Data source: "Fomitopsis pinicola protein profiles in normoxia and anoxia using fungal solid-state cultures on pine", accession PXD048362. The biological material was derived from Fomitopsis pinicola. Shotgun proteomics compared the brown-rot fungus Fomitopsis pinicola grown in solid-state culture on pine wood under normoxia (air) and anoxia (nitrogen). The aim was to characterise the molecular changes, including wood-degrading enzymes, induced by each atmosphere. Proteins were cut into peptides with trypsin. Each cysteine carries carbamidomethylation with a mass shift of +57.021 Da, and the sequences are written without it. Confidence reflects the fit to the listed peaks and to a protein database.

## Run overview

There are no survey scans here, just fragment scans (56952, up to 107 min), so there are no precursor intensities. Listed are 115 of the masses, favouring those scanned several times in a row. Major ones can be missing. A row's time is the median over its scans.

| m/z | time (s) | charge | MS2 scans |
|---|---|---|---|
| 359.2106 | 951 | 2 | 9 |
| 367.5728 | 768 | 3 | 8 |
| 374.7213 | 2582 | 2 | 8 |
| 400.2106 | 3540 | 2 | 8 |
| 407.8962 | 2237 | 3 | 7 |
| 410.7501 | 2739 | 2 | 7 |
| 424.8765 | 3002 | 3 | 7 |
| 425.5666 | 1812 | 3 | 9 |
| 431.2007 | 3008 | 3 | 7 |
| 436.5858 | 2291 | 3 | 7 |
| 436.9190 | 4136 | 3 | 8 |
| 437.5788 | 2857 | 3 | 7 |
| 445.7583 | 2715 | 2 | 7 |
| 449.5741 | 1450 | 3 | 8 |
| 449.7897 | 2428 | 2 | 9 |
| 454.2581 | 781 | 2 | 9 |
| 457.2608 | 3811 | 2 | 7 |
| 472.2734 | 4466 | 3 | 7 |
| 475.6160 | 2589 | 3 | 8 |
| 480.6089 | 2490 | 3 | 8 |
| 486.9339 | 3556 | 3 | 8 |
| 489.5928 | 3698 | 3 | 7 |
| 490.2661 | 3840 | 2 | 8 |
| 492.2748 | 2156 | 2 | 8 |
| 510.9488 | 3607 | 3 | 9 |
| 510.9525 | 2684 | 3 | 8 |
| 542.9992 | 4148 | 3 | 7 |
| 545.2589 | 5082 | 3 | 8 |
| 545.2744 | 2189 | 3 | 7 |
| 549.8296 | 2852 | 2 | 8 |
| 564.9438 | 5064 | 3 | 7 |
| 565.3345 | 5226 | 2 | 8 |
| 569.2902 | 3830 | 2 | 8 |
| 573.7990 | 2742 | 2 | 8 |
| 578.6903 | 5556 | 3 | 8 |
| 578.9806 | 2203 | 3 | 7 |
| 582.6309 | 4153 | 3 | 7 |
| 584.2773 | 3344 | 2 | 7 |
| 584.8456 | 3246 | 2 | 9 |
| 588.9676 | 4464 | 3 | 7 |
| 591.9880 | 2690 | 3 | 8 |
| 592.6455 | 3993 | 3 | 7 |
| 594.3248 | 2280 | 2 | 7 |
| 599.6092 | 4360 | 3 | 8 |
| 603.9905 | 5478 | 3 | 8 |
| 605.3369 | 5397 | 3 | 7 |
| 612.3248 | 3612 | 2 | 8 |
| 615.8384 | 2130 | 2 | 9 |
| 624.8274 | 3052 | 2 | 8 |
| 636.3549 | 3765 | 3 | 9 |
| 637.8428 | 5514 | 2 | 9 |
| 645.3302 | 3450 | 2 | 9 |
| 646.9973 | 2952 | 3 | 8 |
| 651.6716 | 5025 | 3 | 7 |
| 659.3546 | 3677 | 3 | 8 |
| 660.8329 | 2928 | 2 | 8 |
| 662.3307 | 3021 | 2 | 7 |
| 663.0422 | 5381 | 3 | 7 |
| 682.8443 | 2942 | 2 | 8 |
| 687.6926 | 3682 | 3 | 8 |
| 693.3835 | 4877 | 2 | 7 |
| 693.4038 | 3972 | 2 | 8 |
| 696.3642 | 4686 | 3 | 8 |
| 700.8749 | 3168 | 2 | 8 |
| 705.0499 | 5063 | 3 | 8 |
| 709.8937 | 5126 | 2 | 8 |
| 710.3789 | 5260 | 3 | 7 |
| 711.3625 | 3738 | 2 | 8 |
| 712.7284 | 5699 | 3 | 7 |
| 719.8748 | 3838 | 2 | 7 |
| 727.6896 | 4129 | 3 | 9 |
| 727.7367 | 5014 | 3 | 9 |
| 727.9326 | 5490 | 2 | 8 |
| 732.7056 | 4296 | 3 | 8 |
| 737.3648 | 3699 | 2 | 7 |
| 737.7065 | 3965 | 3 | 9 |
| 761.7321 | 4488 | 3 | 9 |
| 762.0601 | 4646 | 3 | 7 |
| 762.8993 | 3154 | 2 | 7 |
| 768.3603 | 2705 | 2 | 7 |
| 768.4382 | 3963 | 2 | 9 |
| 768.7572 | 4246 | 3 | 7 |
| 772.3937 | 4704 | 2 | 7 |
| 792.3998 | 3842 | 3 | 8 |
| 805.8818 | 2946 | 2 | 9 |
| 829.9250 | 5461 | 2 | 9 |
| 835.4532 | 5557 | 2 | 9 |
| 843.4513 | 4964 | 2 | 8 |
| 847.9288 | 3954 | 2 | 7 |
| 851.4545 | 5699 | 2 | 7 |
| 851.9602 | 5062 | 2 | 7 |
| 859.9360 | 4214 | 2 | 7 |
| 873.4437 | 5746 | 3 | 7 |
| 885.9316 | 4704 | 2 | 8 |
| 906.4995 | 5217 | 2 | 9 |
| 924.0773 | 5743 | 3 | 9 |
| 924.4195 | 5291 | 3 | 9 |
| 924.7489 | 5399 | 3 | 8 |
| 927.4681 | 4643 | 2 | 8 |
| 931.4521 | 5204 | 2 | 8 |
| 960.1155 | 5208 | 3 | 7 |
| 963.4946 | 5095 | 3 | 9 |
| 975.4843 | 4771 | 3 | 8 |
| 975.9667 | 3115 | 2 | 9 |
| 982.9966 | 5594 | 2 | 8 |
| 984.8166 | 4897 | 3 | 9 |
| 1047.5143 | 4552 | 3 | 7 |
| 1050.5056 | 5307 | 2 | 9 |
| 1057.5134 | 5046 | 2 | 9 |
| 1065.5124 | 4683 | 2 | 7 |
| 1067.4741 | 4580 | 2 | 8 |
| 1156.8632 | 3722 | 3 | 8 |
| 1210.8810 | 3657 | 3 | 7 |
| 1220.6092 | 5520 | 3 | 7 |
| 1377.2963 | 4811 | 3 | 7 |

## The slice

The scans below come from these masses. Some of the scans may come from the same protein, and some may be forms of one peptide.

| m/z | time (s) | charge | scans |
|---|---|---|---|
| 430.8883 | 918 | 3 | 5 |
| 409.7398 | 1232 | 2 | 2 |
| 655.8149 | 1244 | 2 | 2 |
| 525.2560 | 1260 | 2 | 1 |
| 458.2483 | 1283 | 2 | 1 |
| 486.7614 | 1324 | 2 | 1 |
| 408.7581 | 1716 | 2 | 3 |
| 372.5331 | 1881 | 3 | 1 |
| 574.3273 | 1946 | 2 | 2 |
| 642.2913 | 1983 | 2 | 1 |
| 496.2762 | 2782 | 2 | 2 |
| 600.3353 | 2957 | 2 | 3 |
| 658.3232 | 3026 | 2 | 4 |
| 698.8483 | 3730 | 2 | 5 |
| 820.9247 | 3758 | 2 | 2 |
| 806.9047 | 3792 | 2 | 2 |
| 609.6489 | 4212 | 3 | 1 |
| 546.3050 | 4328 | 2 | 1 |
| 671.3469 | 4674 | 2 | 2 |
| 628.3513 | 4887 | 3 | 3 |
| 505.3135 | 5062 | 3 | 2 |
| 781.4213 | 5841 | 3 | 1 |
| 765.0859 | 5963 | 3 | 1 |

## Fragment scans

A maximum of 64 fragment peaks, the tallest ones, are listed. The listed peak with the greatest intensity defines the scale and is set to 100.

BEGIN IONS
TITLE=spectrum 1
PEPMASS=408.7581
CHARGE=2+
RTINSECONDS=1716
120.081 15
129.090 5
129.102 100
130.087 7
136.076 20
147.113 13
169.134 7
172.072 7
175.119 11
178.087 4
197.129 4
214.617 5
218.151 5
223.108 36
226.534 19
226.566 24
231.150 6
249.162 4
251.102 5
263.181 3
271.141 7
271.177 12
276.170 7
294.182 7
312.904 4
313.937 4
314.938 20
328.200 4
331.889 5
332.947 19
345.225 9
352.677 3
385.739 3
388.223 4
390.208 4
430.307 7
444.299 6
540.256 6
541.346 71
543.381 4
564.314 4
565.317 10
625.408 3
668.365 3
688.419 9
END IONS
Possible peptides:
#1 KFPVLGR, 98%
From: Succinate dehydrogenase [ubiquinone] cytochrome b small subunit (FOMPIDRAFT_1037709, S8FHQ6, Fomitopsis schrenkii)
Ion assignments:
175.119: y1 +R
345.225: y3 +LG
541.346: y5 +PV
271.177: y5(2+)
688.419: y6 +F
276.170: b2 +KF
328.200: y3-17
120.081: immonium F

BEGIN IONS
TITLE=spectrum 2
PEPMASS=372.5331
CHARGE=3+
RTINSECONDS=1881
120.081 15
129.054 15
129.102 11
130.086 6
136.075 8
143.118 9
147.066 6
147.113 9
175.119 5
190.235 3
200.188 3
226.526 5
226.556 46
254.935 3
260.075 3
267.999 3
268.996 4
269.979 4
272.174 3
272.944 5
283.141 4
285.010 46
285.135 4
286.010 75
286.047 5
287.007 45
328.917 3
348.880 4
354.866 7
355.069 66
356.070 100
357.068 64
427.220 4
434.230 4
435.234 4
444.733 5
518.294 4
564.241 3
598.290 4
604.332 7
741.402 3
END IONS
Possible peptides:
#1 GGLFHGITGEK, 90%
From: acetylglutamate kinase (FOMPIDRAFT_1025150, S8DVF7, Fomitopsis schrenkii)
Ion assignments:
147.113: y1 +K
434.230: y4 +TGE
604.332: y6 +GI
741.402: y7 +H
444.733: y8(2+) +F
129.102: y1-18
130.086: y1-17
120.081: immonium F

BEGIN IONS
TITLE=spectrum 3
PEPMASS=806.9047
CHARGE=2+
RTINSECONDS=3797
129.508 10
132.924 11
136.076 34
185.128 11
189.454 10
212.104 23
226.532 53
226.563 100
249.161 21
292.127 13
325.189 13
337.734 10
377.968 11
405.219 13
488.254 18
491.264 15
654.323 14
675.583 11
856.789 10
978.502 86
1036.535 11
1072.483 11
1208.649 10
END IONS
Possible peptides:
#1 LYQTEPGGIYSAWK, 90%
From: Proteasome subunit alpha type (FOMPIDRAFT_148258, S8G6Z7, Fomitopsis schrenkii)
Ion assignments:
491.264: y4
654.323: y5 +Y
978.502: y9
405.219: b3 +LYQ
488.254: b4-18
249.161: a2
212.104: PGG internal
325.189: PGGI internal
136.076: immonium Y

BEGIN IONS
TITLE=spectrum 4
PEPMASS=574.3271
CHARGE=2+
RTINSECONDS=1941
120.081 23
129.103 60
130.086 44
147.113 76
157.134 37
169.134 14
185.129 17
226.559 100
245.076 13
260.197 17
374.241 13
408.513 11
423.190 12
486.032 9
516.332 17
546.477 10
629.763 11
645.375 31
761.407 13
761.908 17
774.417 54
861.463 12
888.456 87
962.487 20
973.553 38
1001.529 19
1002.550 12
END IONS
Possible peptides:
#1 RVFLEENLK, 99%
From: acetylglutamate kinase (FOMPIDRAFT_1025150, S8DVF7, Fomitopsis schrenkii)
Ion assignments:
147.113: y1 +K
260.197: y2 +L
374.241: y3 +N
516.332: b4
645.375: b5 +E
774.417: b6 +E
888.456: b7 +N
1001.529: b8 +L
129.103: y1-18
130.086: y1-17
973.553: y8-18
120.081: immonium F

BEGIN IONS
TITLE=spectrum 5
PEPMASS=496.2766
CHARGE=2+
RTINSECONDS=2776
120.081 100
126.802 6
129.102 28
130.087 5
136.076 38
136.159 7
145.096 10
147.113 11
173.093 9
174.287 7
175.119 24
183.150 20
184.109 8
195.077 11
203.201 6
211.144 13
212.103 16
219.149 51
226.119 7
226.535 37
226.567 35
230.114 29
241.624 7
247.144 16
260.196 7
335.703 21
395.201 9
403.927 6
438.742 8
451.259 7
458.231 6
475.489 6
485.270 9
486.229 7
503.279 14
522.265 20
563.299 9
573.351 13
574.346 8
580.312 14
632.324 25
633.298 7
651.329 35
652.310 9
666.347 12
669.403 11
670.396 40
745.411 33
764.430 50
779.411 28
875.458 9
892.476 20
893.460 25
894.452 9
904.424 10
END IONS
Possible peptides:
#1 VFLEENLK, 99%
From: acetylglutamate kinase (FOMPIDRAFT_1025150, S8DVF7, Fomitopsis schrenkii)
Ion assignments:
147.113: y1 +K
260.196: y2 +L
503.279: y4 +EN
632.324: y5 +E
745.411: y6 +L
892.476: y7 +F
247.144: b2 +VF
129.102: y1-18
130.087: y1-17
485.270: y4-18
875.458: y7-17
219.149: a2
120.081: immonium F

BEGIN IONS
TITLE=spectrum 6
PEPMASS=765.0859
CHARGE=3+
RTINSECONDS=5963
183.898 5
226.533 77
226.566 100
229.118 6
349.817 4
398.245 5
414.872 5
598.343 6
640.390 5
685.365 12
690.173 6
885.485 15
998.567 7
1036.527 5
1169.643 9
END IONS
Possible peptides:
#1 IGGAVLDQIDELALSLSFLYR, 90%
From: acetylglutamate kinase (FOMPIDRAFT_1025150, S8DVF7, Fomitopsis schrenkii)
Ion assignments:
598.343: y4
685.365: y5 +S
885.485: y7 +SL
998.567: y8 +L
398.245: b5

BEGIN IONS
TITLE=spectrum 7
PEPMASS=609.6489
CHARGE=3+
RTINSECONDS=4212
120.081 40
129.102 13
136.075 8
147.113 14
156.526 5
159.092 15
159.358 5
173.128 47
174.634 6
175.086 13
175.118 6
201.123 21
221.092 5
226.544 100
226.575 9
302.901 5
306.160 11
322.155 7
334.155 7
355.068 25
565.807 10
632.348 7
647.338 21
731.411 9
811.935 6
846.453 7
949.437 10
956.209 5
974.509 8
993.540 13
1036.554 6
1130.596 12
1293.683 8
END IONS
Possible peptides:
#1 SLFWYGVQDVKEVEK, 90%
From: acetylglutamate kinase (FOMPIDRAFT_1025150, S8DVF7, Fomitopsis schrenkii)
Ion assignments:
147.113: y1 +K
846.453: y7
974.509: y8 +Q
1130.596: y10 +GV
565.807: y10(2+)
1293.683: y11 +Y
647.338: y11(2+)
201.123: b2 +SL
129.102: y1-18
173.128: a2
221.092: YG internal
306.160: FW-28 internal
334.155: FW internal
120.081: immonium F
136.075: immonium Y
159.092: immonium W

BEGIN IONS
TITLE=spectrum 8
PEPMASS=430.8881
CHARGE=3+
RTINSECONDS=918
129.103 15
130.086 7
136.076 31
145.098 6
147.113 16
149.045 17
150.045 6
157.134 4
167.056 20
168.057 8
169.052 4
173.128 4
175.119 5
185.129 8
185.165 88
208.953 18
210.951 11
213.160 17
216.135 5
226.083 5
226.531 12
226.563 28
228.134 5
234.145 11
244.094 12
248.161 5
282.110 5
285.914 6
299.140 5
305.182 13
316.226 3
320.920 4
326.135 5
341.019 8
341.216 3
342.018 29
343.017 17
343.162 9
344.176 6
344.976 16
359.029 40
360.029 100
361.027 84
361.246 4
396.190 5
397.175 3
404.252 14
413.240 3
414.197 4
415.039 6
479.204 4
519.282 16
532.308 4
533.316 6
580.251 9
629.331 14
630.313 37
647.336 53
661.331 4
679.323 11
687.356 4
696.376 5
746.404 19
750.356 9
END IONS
Possible peptides: not identified
A peptide near this m/z would explain some peaks: LVQDVASK, charge 2, m/z 430.25; its peaks: y1 147.113, b2 213.160, y2 234.145, y3 305.182, b3 341.216, y4 404.252, y6 647.336, y7 746.404

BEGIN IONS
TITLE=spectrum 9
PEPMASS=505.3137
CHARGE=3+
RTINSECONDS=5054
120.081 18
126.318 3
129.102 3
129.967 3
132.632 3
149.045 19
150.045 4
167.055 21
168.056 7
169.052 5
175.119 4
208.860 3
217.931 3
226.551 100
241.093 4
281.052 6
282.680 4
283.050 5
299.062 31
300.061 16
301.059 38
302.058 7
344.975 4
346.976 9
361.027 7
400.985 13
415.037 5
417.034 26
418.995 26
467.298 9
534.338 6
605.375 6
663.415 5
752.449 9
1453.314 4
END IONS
Possible peptides:
#1 KPAAVPVVFAFVLR, 90%
From: Carboxymuconolactone decarboxylase-like domain-containing protein (FOMPIDRAFT_133050, S8G644, Fomitopsis schrenkii)
Ion assignments:
175.119: y1 +R
534.338: y4 +FVL
605.375: y5 +A
752.449: y6 +F
467.298: b5
282.680: b6(2+) +P
663.415: b7 +V
120.081: immonium F

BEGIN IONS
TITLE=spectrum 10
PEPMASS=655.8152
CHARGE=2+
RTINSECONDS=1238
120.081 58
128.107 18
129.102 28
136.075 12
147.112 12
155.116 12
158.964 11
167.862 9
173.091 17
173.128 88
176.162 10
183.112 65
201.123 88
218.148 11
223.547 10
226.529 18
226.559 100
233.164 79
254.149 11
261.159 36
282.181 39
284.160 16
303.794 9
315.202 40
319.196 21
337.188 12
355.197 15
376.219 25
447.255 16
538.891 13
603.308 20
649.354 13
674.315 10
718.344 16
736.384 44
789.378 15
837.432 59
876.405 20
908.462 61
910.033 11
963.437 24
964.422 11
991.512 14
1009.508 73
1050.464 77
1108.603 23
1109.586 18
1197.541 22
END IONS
Possible peptides:
#1 IFSSSADSSNPAK, 99%
From: acetylglutamate kinase (FOMPIDRAFT_1025150, S8DVF7, Fomitopsis schrenkii)
Ion assignments:
147.112: y1 +K
218.148: y2 +A
315.202: y3 +P
603.308: y6 +SSN
718.344: y7 +D
789.378: y8 +A
876.405: y9 +S
963.437: y10 +S
1050.464: y11 +S
1197.541: y12 +F
261.159: b2 +IF
129.102: y1-18
201.123: y2-17
233.164: a2
120.081: immonium F

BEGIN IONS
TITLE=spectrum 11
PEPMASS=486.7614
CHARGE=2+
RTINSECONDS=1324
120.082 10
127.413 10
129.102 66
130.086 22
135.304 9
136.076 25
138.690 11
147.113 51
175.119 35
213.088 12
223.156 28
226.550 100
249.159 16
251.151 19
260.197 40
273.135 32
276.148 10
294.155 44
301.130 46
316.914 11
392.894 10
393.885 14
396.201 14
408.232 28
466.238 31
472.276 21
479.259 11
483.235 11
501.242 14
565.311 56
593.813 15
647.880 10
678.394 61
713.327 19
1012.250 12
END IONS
Possible peptides:
#1 HYLSPDIK, 99%
From: Glycerol-3-phosphate dehydrogenase (FOMPIDRAFT_1021588, S8EMD3, Fomitopsis schrenkii)
Ion assignments:
147.113: y1 +K
260.197: y2 +I
472.276: y4 +PD
301.130: b2 +HY
501.242: b4 +LS
713.327: b6 +PD
129.102: y1-18
130.086: y1-17
396.201: b3-18
483.235: b4-18
273.135: a2
136.076: immonium Y
Further peaks fit a co-eluting peptide: GVHIVGYAR, charge 2, m/z 486.27; its peaks: y1 175.119, b3 294.155, y4 466.238, y5 565.311, y6 678.394

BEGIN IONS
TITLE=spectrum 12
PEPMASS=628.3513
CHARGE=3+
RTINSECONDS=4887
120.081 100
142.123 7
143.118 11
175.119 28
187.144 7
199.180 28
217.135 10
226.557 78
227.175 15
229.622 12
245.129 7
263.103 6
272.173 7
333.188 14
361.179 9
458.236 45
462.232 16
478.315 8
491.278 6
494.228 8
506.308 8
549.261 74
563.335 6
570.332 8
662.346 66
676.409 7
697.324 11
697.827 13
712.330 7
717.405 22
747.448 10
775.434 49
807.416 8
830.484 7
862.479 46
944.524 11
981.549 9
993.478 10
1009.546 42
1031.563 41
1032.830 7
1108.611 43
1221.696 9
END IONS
Possible peptides:
#1 AVVVHGLADFVLISEGTR, 99%
From: Carboxypeptidase (FOMPIDRAFT_1055219, S8DL78, Fomitopsis schrenkii)
Ion assignments:
175.119: y1 +R
333.188: y3 +GT
462.232: y4 +E
549.261: y5 +S
662.346: y6 +I
775.434: y7 +L
506.308: b5
563.335: b6 +G
676.409: b7 +L
747.448: b8 +A
862.479: b9 +D
1009.546: b10 +F
1108.611: b11 +V
1221.696: b12 +L
143.118: a2
478.315: a5
981.549: a10
199.180: LI-28 internal
227.175: LI internal
263.103: DF internal
120.081: immonium F

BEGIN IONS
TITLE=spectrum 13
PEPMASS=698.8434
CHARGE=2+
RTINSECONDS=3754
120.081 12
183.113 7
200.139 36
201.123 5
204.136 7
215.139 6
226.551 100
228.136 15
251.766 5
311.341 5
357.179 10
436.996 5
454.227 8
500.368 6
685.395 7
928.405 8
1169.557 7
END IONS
Possible peptides:
#1 NIEINVMESYGK, 90%
From: Proteasome subunit alpha type (FOMPIDRAFT_148258, S8G6Z7, Fomitopsis schrenkii)
Ion assignments:
204.136: y2 +GK
454.227: y4 +SY
1169.557: y10
228.136: b2 +NI
357.179: b3 +E
200.139: a2

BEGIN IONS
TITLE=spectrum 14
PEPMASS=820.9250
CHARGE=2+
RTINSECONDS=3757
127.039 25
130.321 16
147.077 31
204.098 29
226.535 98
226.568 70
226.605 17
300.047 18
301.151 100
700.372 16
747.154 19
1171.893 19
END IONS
Possible peptides:
#1 LAATAAGQAAMLQAAPGQ, 60%
From: Proteasome subunit alpha type (FOMPIDRAFT_148258, S8G6Z7, Fomitopsis schrenkii), if the peptide is right
Ion assignments:
147.077: y1 +Q
204.098: y2 +G
301.151: y3 +P

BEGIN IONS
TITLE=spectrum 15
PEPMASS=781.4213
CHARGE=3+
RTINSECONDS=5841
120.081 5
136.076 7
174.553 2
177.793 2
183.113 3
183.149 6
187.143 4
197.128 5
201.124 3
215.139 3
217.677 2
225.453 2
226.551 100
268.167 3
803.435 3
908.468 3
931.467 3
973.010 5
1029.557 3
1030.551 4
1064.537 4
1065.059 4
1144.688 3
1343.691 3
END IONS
Possible peptides:
#1 ITALEQTEIEAIVQEIEREK, 90%
From: Proteasome subunit alpha type (FOMPIDRAFT_148258, S8G6Z7, Fomitopsis schrenkii)
Ion assignments:
803.435: y6
931.467: y7 +Q
1030.551: y8 +V
1343.691: y11 +EAI
215.139: b2 +IT
197.128: b2-18
268.167: b3-18
187.143: a2

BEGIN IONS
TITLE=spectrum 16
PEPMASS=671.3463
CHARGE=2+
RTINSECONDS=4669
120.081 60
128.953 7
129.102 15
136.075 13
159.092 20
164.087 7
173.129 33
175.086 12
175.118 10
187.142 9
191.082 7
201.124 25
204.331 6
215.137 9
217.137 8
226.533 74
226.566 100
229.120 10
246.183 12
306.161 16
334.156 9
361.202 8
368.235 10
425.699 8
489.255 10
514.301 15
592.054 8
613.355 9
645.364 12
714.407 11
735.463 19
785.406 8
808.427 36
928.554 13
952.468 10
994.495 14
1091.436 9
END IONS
Compared with scan 7, the neutral mass is about 485.25 Da lighter. Shared peaks include scan 7's b2. Moved by the same mass: scan 7's y7 to 361.202 (y3 here), y10 to 645.364 (y6 here), y11 to 808.427 (y7 here).
Possible peptides:
#1 SLFWYGVQDVK, 99%
From: acetylglutamate kinase (FOMPIDRAFT_1025150, S8DVF7, Fomitopsis schrenkii)
Ion assignments:
246.183: y2 +VK
361.202: y3 +D
645.364: y6 +GVQ
808.427: y7 +Y
994.495: y8 +W
201.124: b2 +SL
129.102: y1-18
173.129: a2
120.081: immonium F
136.075: immonium Y
159.092: immonium W

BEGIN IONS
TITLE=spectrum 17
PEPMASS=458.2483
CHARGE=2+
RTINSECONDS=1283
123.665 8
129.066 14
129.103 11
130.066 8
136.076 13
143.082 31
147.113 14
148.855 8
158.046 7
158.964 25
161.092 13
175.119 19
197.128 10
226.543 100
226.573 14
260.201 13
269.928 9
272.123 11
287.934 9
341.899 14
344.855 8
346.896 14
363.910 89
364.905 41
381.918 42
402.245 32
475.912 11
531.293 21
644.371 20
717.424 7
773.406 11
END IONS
Possible peptides:
#1 AAELEGAVR, 99%
From: Glycerol-3-phosphate dehydrogenase (FOMPIDRAFT_1021588, S8EMD3, Fomitopsis schrenkii)
Ion assignments:
175.119: y1 +R
402.245: y4 +GAV
531.293: y5 +E
644.371: y6 +L
773.406: y7 +E
143.082: b2 +AA
272.123: b3 +E

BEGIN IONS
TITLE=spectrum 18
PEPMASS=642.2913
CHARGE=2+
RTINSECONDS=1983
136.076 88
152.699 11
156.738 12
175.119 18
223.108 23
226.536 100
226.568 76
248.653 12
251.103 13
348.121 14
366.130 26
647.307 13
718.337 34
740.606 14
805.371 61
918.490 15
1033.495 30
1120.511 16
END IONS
Possible peptides:
#1 YSDLSAEDVER, 99%
From: acetylglutamate kinase (FOMPIDRAFT_1025150, S8DVF7, Fomitopsis schrenkii)
Ion assignments:
175.119: y1 +R
647.307: y5
718.337: y6 +A
805.371: y7 +S
1120.511: y10 +SDL
251.103: b2 +YS
366.130: b3 +D
348.121: b3-18
223.108: a2
136.076: immonium Y

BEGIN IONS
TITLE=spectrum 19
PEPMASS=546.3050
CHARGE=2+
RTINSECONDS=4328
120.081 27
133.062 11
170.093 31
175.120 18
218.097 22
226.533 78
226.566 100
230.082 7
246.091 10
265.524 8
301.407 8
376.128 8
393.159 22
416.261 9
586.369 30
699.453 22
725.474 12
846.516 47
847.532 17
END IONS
Possible peptides:
#1 NMFIGLIQR, 99%
From: Glycerol-3-phosphate dehydrogenase (FOMPIDRAFT_1021588, S8EMD3, Fomitopsis schrenkii)
Ion assignments:
175.120: y1 +R
416.261: y3 +IQ
586.369: y5 +GL
699.453: y6 +I
846.516: y7 +F
246.091: b2 +NM
393.159: b3 +F
376.128: b3-17
218.097: a2
120.081: immonium F

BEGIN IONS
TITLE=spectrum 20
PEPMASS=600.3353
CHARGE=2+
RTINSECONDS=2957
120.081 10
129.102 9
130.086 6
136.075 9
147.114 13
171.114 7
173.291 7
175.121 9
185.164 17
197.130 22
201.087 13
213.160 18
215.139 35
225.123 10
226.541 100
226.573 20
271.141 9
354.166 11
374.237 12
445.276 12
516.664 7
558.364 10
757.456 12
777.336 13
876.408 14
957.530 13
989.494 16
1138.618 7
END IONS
Possible peptides:
#1 ELEAAQLAAGVK, 99%
From: Carboxymuconolactone decarboxylase-like domain-containing protein (FOMPIDRAFT_133050, S8G644, Fomitopsis schrenkii)
Ion assignments:
147.114: y1 +K
374.237: y4 +AGV
445.276: y5 +A
558.364: y6 +L
757.456: y8 +AQ
957.530: y10 +EA
129.102: y1-18
130.086: y1-17
225.123: b2-18
354.166: b3-18
215.139: a2
271.141: AAQ internal

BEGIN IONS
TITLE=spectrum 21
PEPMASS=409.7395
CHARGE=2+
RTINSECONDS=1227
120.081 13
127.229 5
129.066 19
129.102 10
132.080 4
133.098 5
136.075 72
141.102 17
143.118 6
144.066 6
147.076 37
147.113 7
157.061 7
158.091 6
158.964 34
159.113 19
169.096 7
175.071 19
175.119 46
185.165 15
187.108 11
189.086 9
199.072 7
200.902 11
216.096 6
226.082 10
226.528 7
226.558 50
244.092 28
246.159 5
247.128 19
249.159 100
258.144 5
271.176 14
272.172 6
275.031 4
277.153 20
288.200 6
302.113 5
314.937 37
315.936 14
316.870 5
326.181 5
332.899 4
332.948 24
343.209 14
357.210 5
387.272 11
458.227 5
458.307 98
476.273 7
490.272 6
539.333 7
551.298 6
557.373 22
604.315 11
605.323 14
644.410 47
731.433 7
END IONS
Possible peptides:
#1 SSSVAVIR, 99%
From: acetylglutamate kinase (FOMPIDRAFT_1025150, S8DVF7, Fomitopsis schrenkii)
Ion assignments:
175.119: y1 +R
288.200: y2 +I
387.272: y3 +V
458.307: y4 +A
557.373: y5 +V
644.410: y6 +S
731.433: y7 +S
175.071: b2 +SS
158.091: y1-17
271.176: y2-17
157.061: b2-18
244.092: b3-18
147.076: a2
258.144: SVA internal
357.210: SVAV internal

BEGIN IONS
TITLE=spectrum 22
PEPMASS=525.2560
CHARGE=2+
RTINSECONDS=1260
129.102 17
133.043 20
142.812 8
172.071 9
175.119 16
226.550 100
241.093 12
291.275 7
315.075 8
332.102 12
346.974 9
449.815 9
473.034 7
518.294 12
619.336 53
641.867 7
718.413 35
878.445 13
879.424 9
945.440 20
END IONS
Possible peptides:
#1 NGCVTETLR, 99%
From: Glycerol-3-phosphate dehydrogenase (FOMPIDRAFT_1021588, S8EMD3, Fomitopsis schrenkii)
Ion assignments:
175.119: y1 +R
518.294: y4 +ETL
619.336: y5 +T
718.413: y6 +V
878.445: y7 +C
172.071: b2 +NG
332.102: b3 +C
315.075: b3-17
133.043: immonium C(cam)

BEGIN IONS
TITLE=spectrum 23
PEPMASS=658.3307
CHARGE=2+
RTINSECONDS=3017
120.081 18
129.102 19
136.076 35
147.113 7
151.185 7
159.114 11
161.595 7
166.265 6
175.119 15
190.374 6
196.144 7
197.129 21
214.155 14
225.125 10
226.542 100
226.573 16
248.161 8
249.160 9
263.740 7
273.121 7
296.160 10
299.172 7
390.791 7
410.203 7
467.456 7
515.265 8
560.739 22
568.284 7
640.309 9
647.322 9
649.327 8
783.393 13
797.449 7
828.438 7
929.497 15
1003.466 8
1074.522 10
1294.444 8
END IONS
Possible peptides:
#1 QLAGYSLDGYTK, 90%
From: acetylglutamate kinase (FOMPIDRAFT_1025150, S8DVF7, Fomitopsis schrenkii)
Ion assignments:
147.113: y1 +K
248.161: y2 +T
783.393: y7
1003.466: y9 +GY
1074.522: y10 +A
129.102: y1-18
225.125: b2-17
296.160: b3-17
515.265: b5-18
214.155: a2
649.327: p-18(2+)
136.076: immonium Y

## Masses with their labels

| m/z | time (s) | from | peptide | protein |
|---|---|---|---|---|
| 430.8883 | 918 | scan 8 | unassigned | - |
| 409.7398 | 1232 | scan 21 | SSSVAVIR | acetylglutamate kinase (S8DVF7) |
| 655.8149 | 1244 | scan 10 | IFSSSADSSNPAK | acetylglutamate kinase (S8DVF7) |
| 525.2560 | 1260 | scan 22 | NGCVTETLR | Glycerol-3-phosphate dehydrogenase (S8EMD3) |
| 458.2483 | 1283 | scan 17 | AAELEGAVR | Glycerol-3-phosphate dehydrogenase (S8EMD3) |
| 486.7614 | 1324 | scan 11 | HYLSPDIK | Glycerol-3-phosphate dehydrogenase (S8EMD3) |
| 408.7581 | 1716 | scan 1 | KFPVLGR | Succinate dehydrogenase [ubiquinone] cytochrome b small subunit (S8FHQ6) |
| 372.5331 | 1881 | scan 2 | GGLFHGITGEK | acetylglutamate kinase (S8DVF7) |
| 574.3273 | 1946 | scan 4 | RVFLEENLK | acetylglutamate kinase (S8DVF7) |
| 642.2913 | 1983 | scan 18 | YSDLSAEDVER | acetylglutamate kinase (S8DVF7) |
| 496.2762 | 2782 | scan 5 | VFLEENLK | acetylglutamate kinase (S8DVF7) |
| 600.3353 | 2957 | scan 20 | ELEAAQLAAGVK | Carboxymuconolactone decarboxylase-like domain-containing protein (S8G644) |
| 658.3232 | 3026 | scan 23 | QLAGYSLDGYTK | acetylglutamate kinase (S8DVF7) |
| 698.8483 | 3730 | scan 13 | NIEINVMESYGK | Proteasome subunit alpha type (S8G6Z7) |
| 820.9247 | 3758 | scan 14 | LAATAAGQAAMLQAAPGQ (uncertain) | Proteasome subunit alpha type (S8G6Z7), if the peptide is right |
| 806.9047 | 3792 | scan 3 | LYQTEPGGIYSAWK | Proteasome subunit alpha type (S8G6Z7) |
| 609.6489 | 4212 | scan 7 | SLFWYGVQDVKEVEK | acetylglutamate kinase (S8DVF7) |
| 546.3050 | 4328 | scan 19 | NMFIGLIQR | Glycerol-3-phosphate dehydrogenase (S8EMD3) |
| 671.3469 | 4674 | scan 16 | SLFWYGVQDVK | acetylglutamate kinase (S8DVF7) |
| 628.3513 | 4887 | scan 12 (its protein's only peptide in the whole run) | AVVVHGLADFVLISEGTR | Carboxypeptidase (S8DL78) (rests on one peptide) |
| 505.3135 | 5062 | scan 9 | KPAAVPVVFAFVLR | Carboxymuconolactone decarboxylase-like domain-containing protein (S8G644) |
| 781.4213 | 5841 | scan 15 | ITALEQTEIEAIVQEIEREK | Proteasome subunit alpha type (S8G6Z7) |
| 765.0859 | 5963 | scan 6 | IGGAVLDQIDELALSLSFLYR | acetylglutamate kinase (S8DVF7) |

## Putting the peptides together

- Scans 2, 4, 5, 6, 7, 10, 16, 18, 21 and 23: 10 peptides of acetylglutamate kinase (FOMPIDRAFT_1025150, S8DVF7, Fomitopsis schrenkii). These scans cover residues 75-87, 93-113, 158-166, 261-271, 311-318, 467-481, 577-588 and 593-603 of its 884 residues.
- Scans 3, 13 and 15: 3 peptides of Proteasome subunit alpha type (FOMPIDRAFT_148258, S8G6Z7, Fomitopsis schrenkii). These scans cover residues 147-160 and 206-237 of its 265 residues. Scan 14 may belong here too.
- Scans 9 and 20: 2 peptides of Carboxymuconolactone decarboxylase-like domain-containing protein (FOMPIDRAFT_133050, S8G644, Fomitopsis schrenkii). These scans cover residues 46-71 of its 254 residues.
- Scans 11, 17, 19 and 22: 4 peptides of Glycerol-3-phosphate dehydrogenase (FOMPIDRAFT_1021588, S8EMD3, Fomitopsis schrenkii). These scans cover residues 389-396, 469-477, 487-495 and 599-607 of its 760 residues.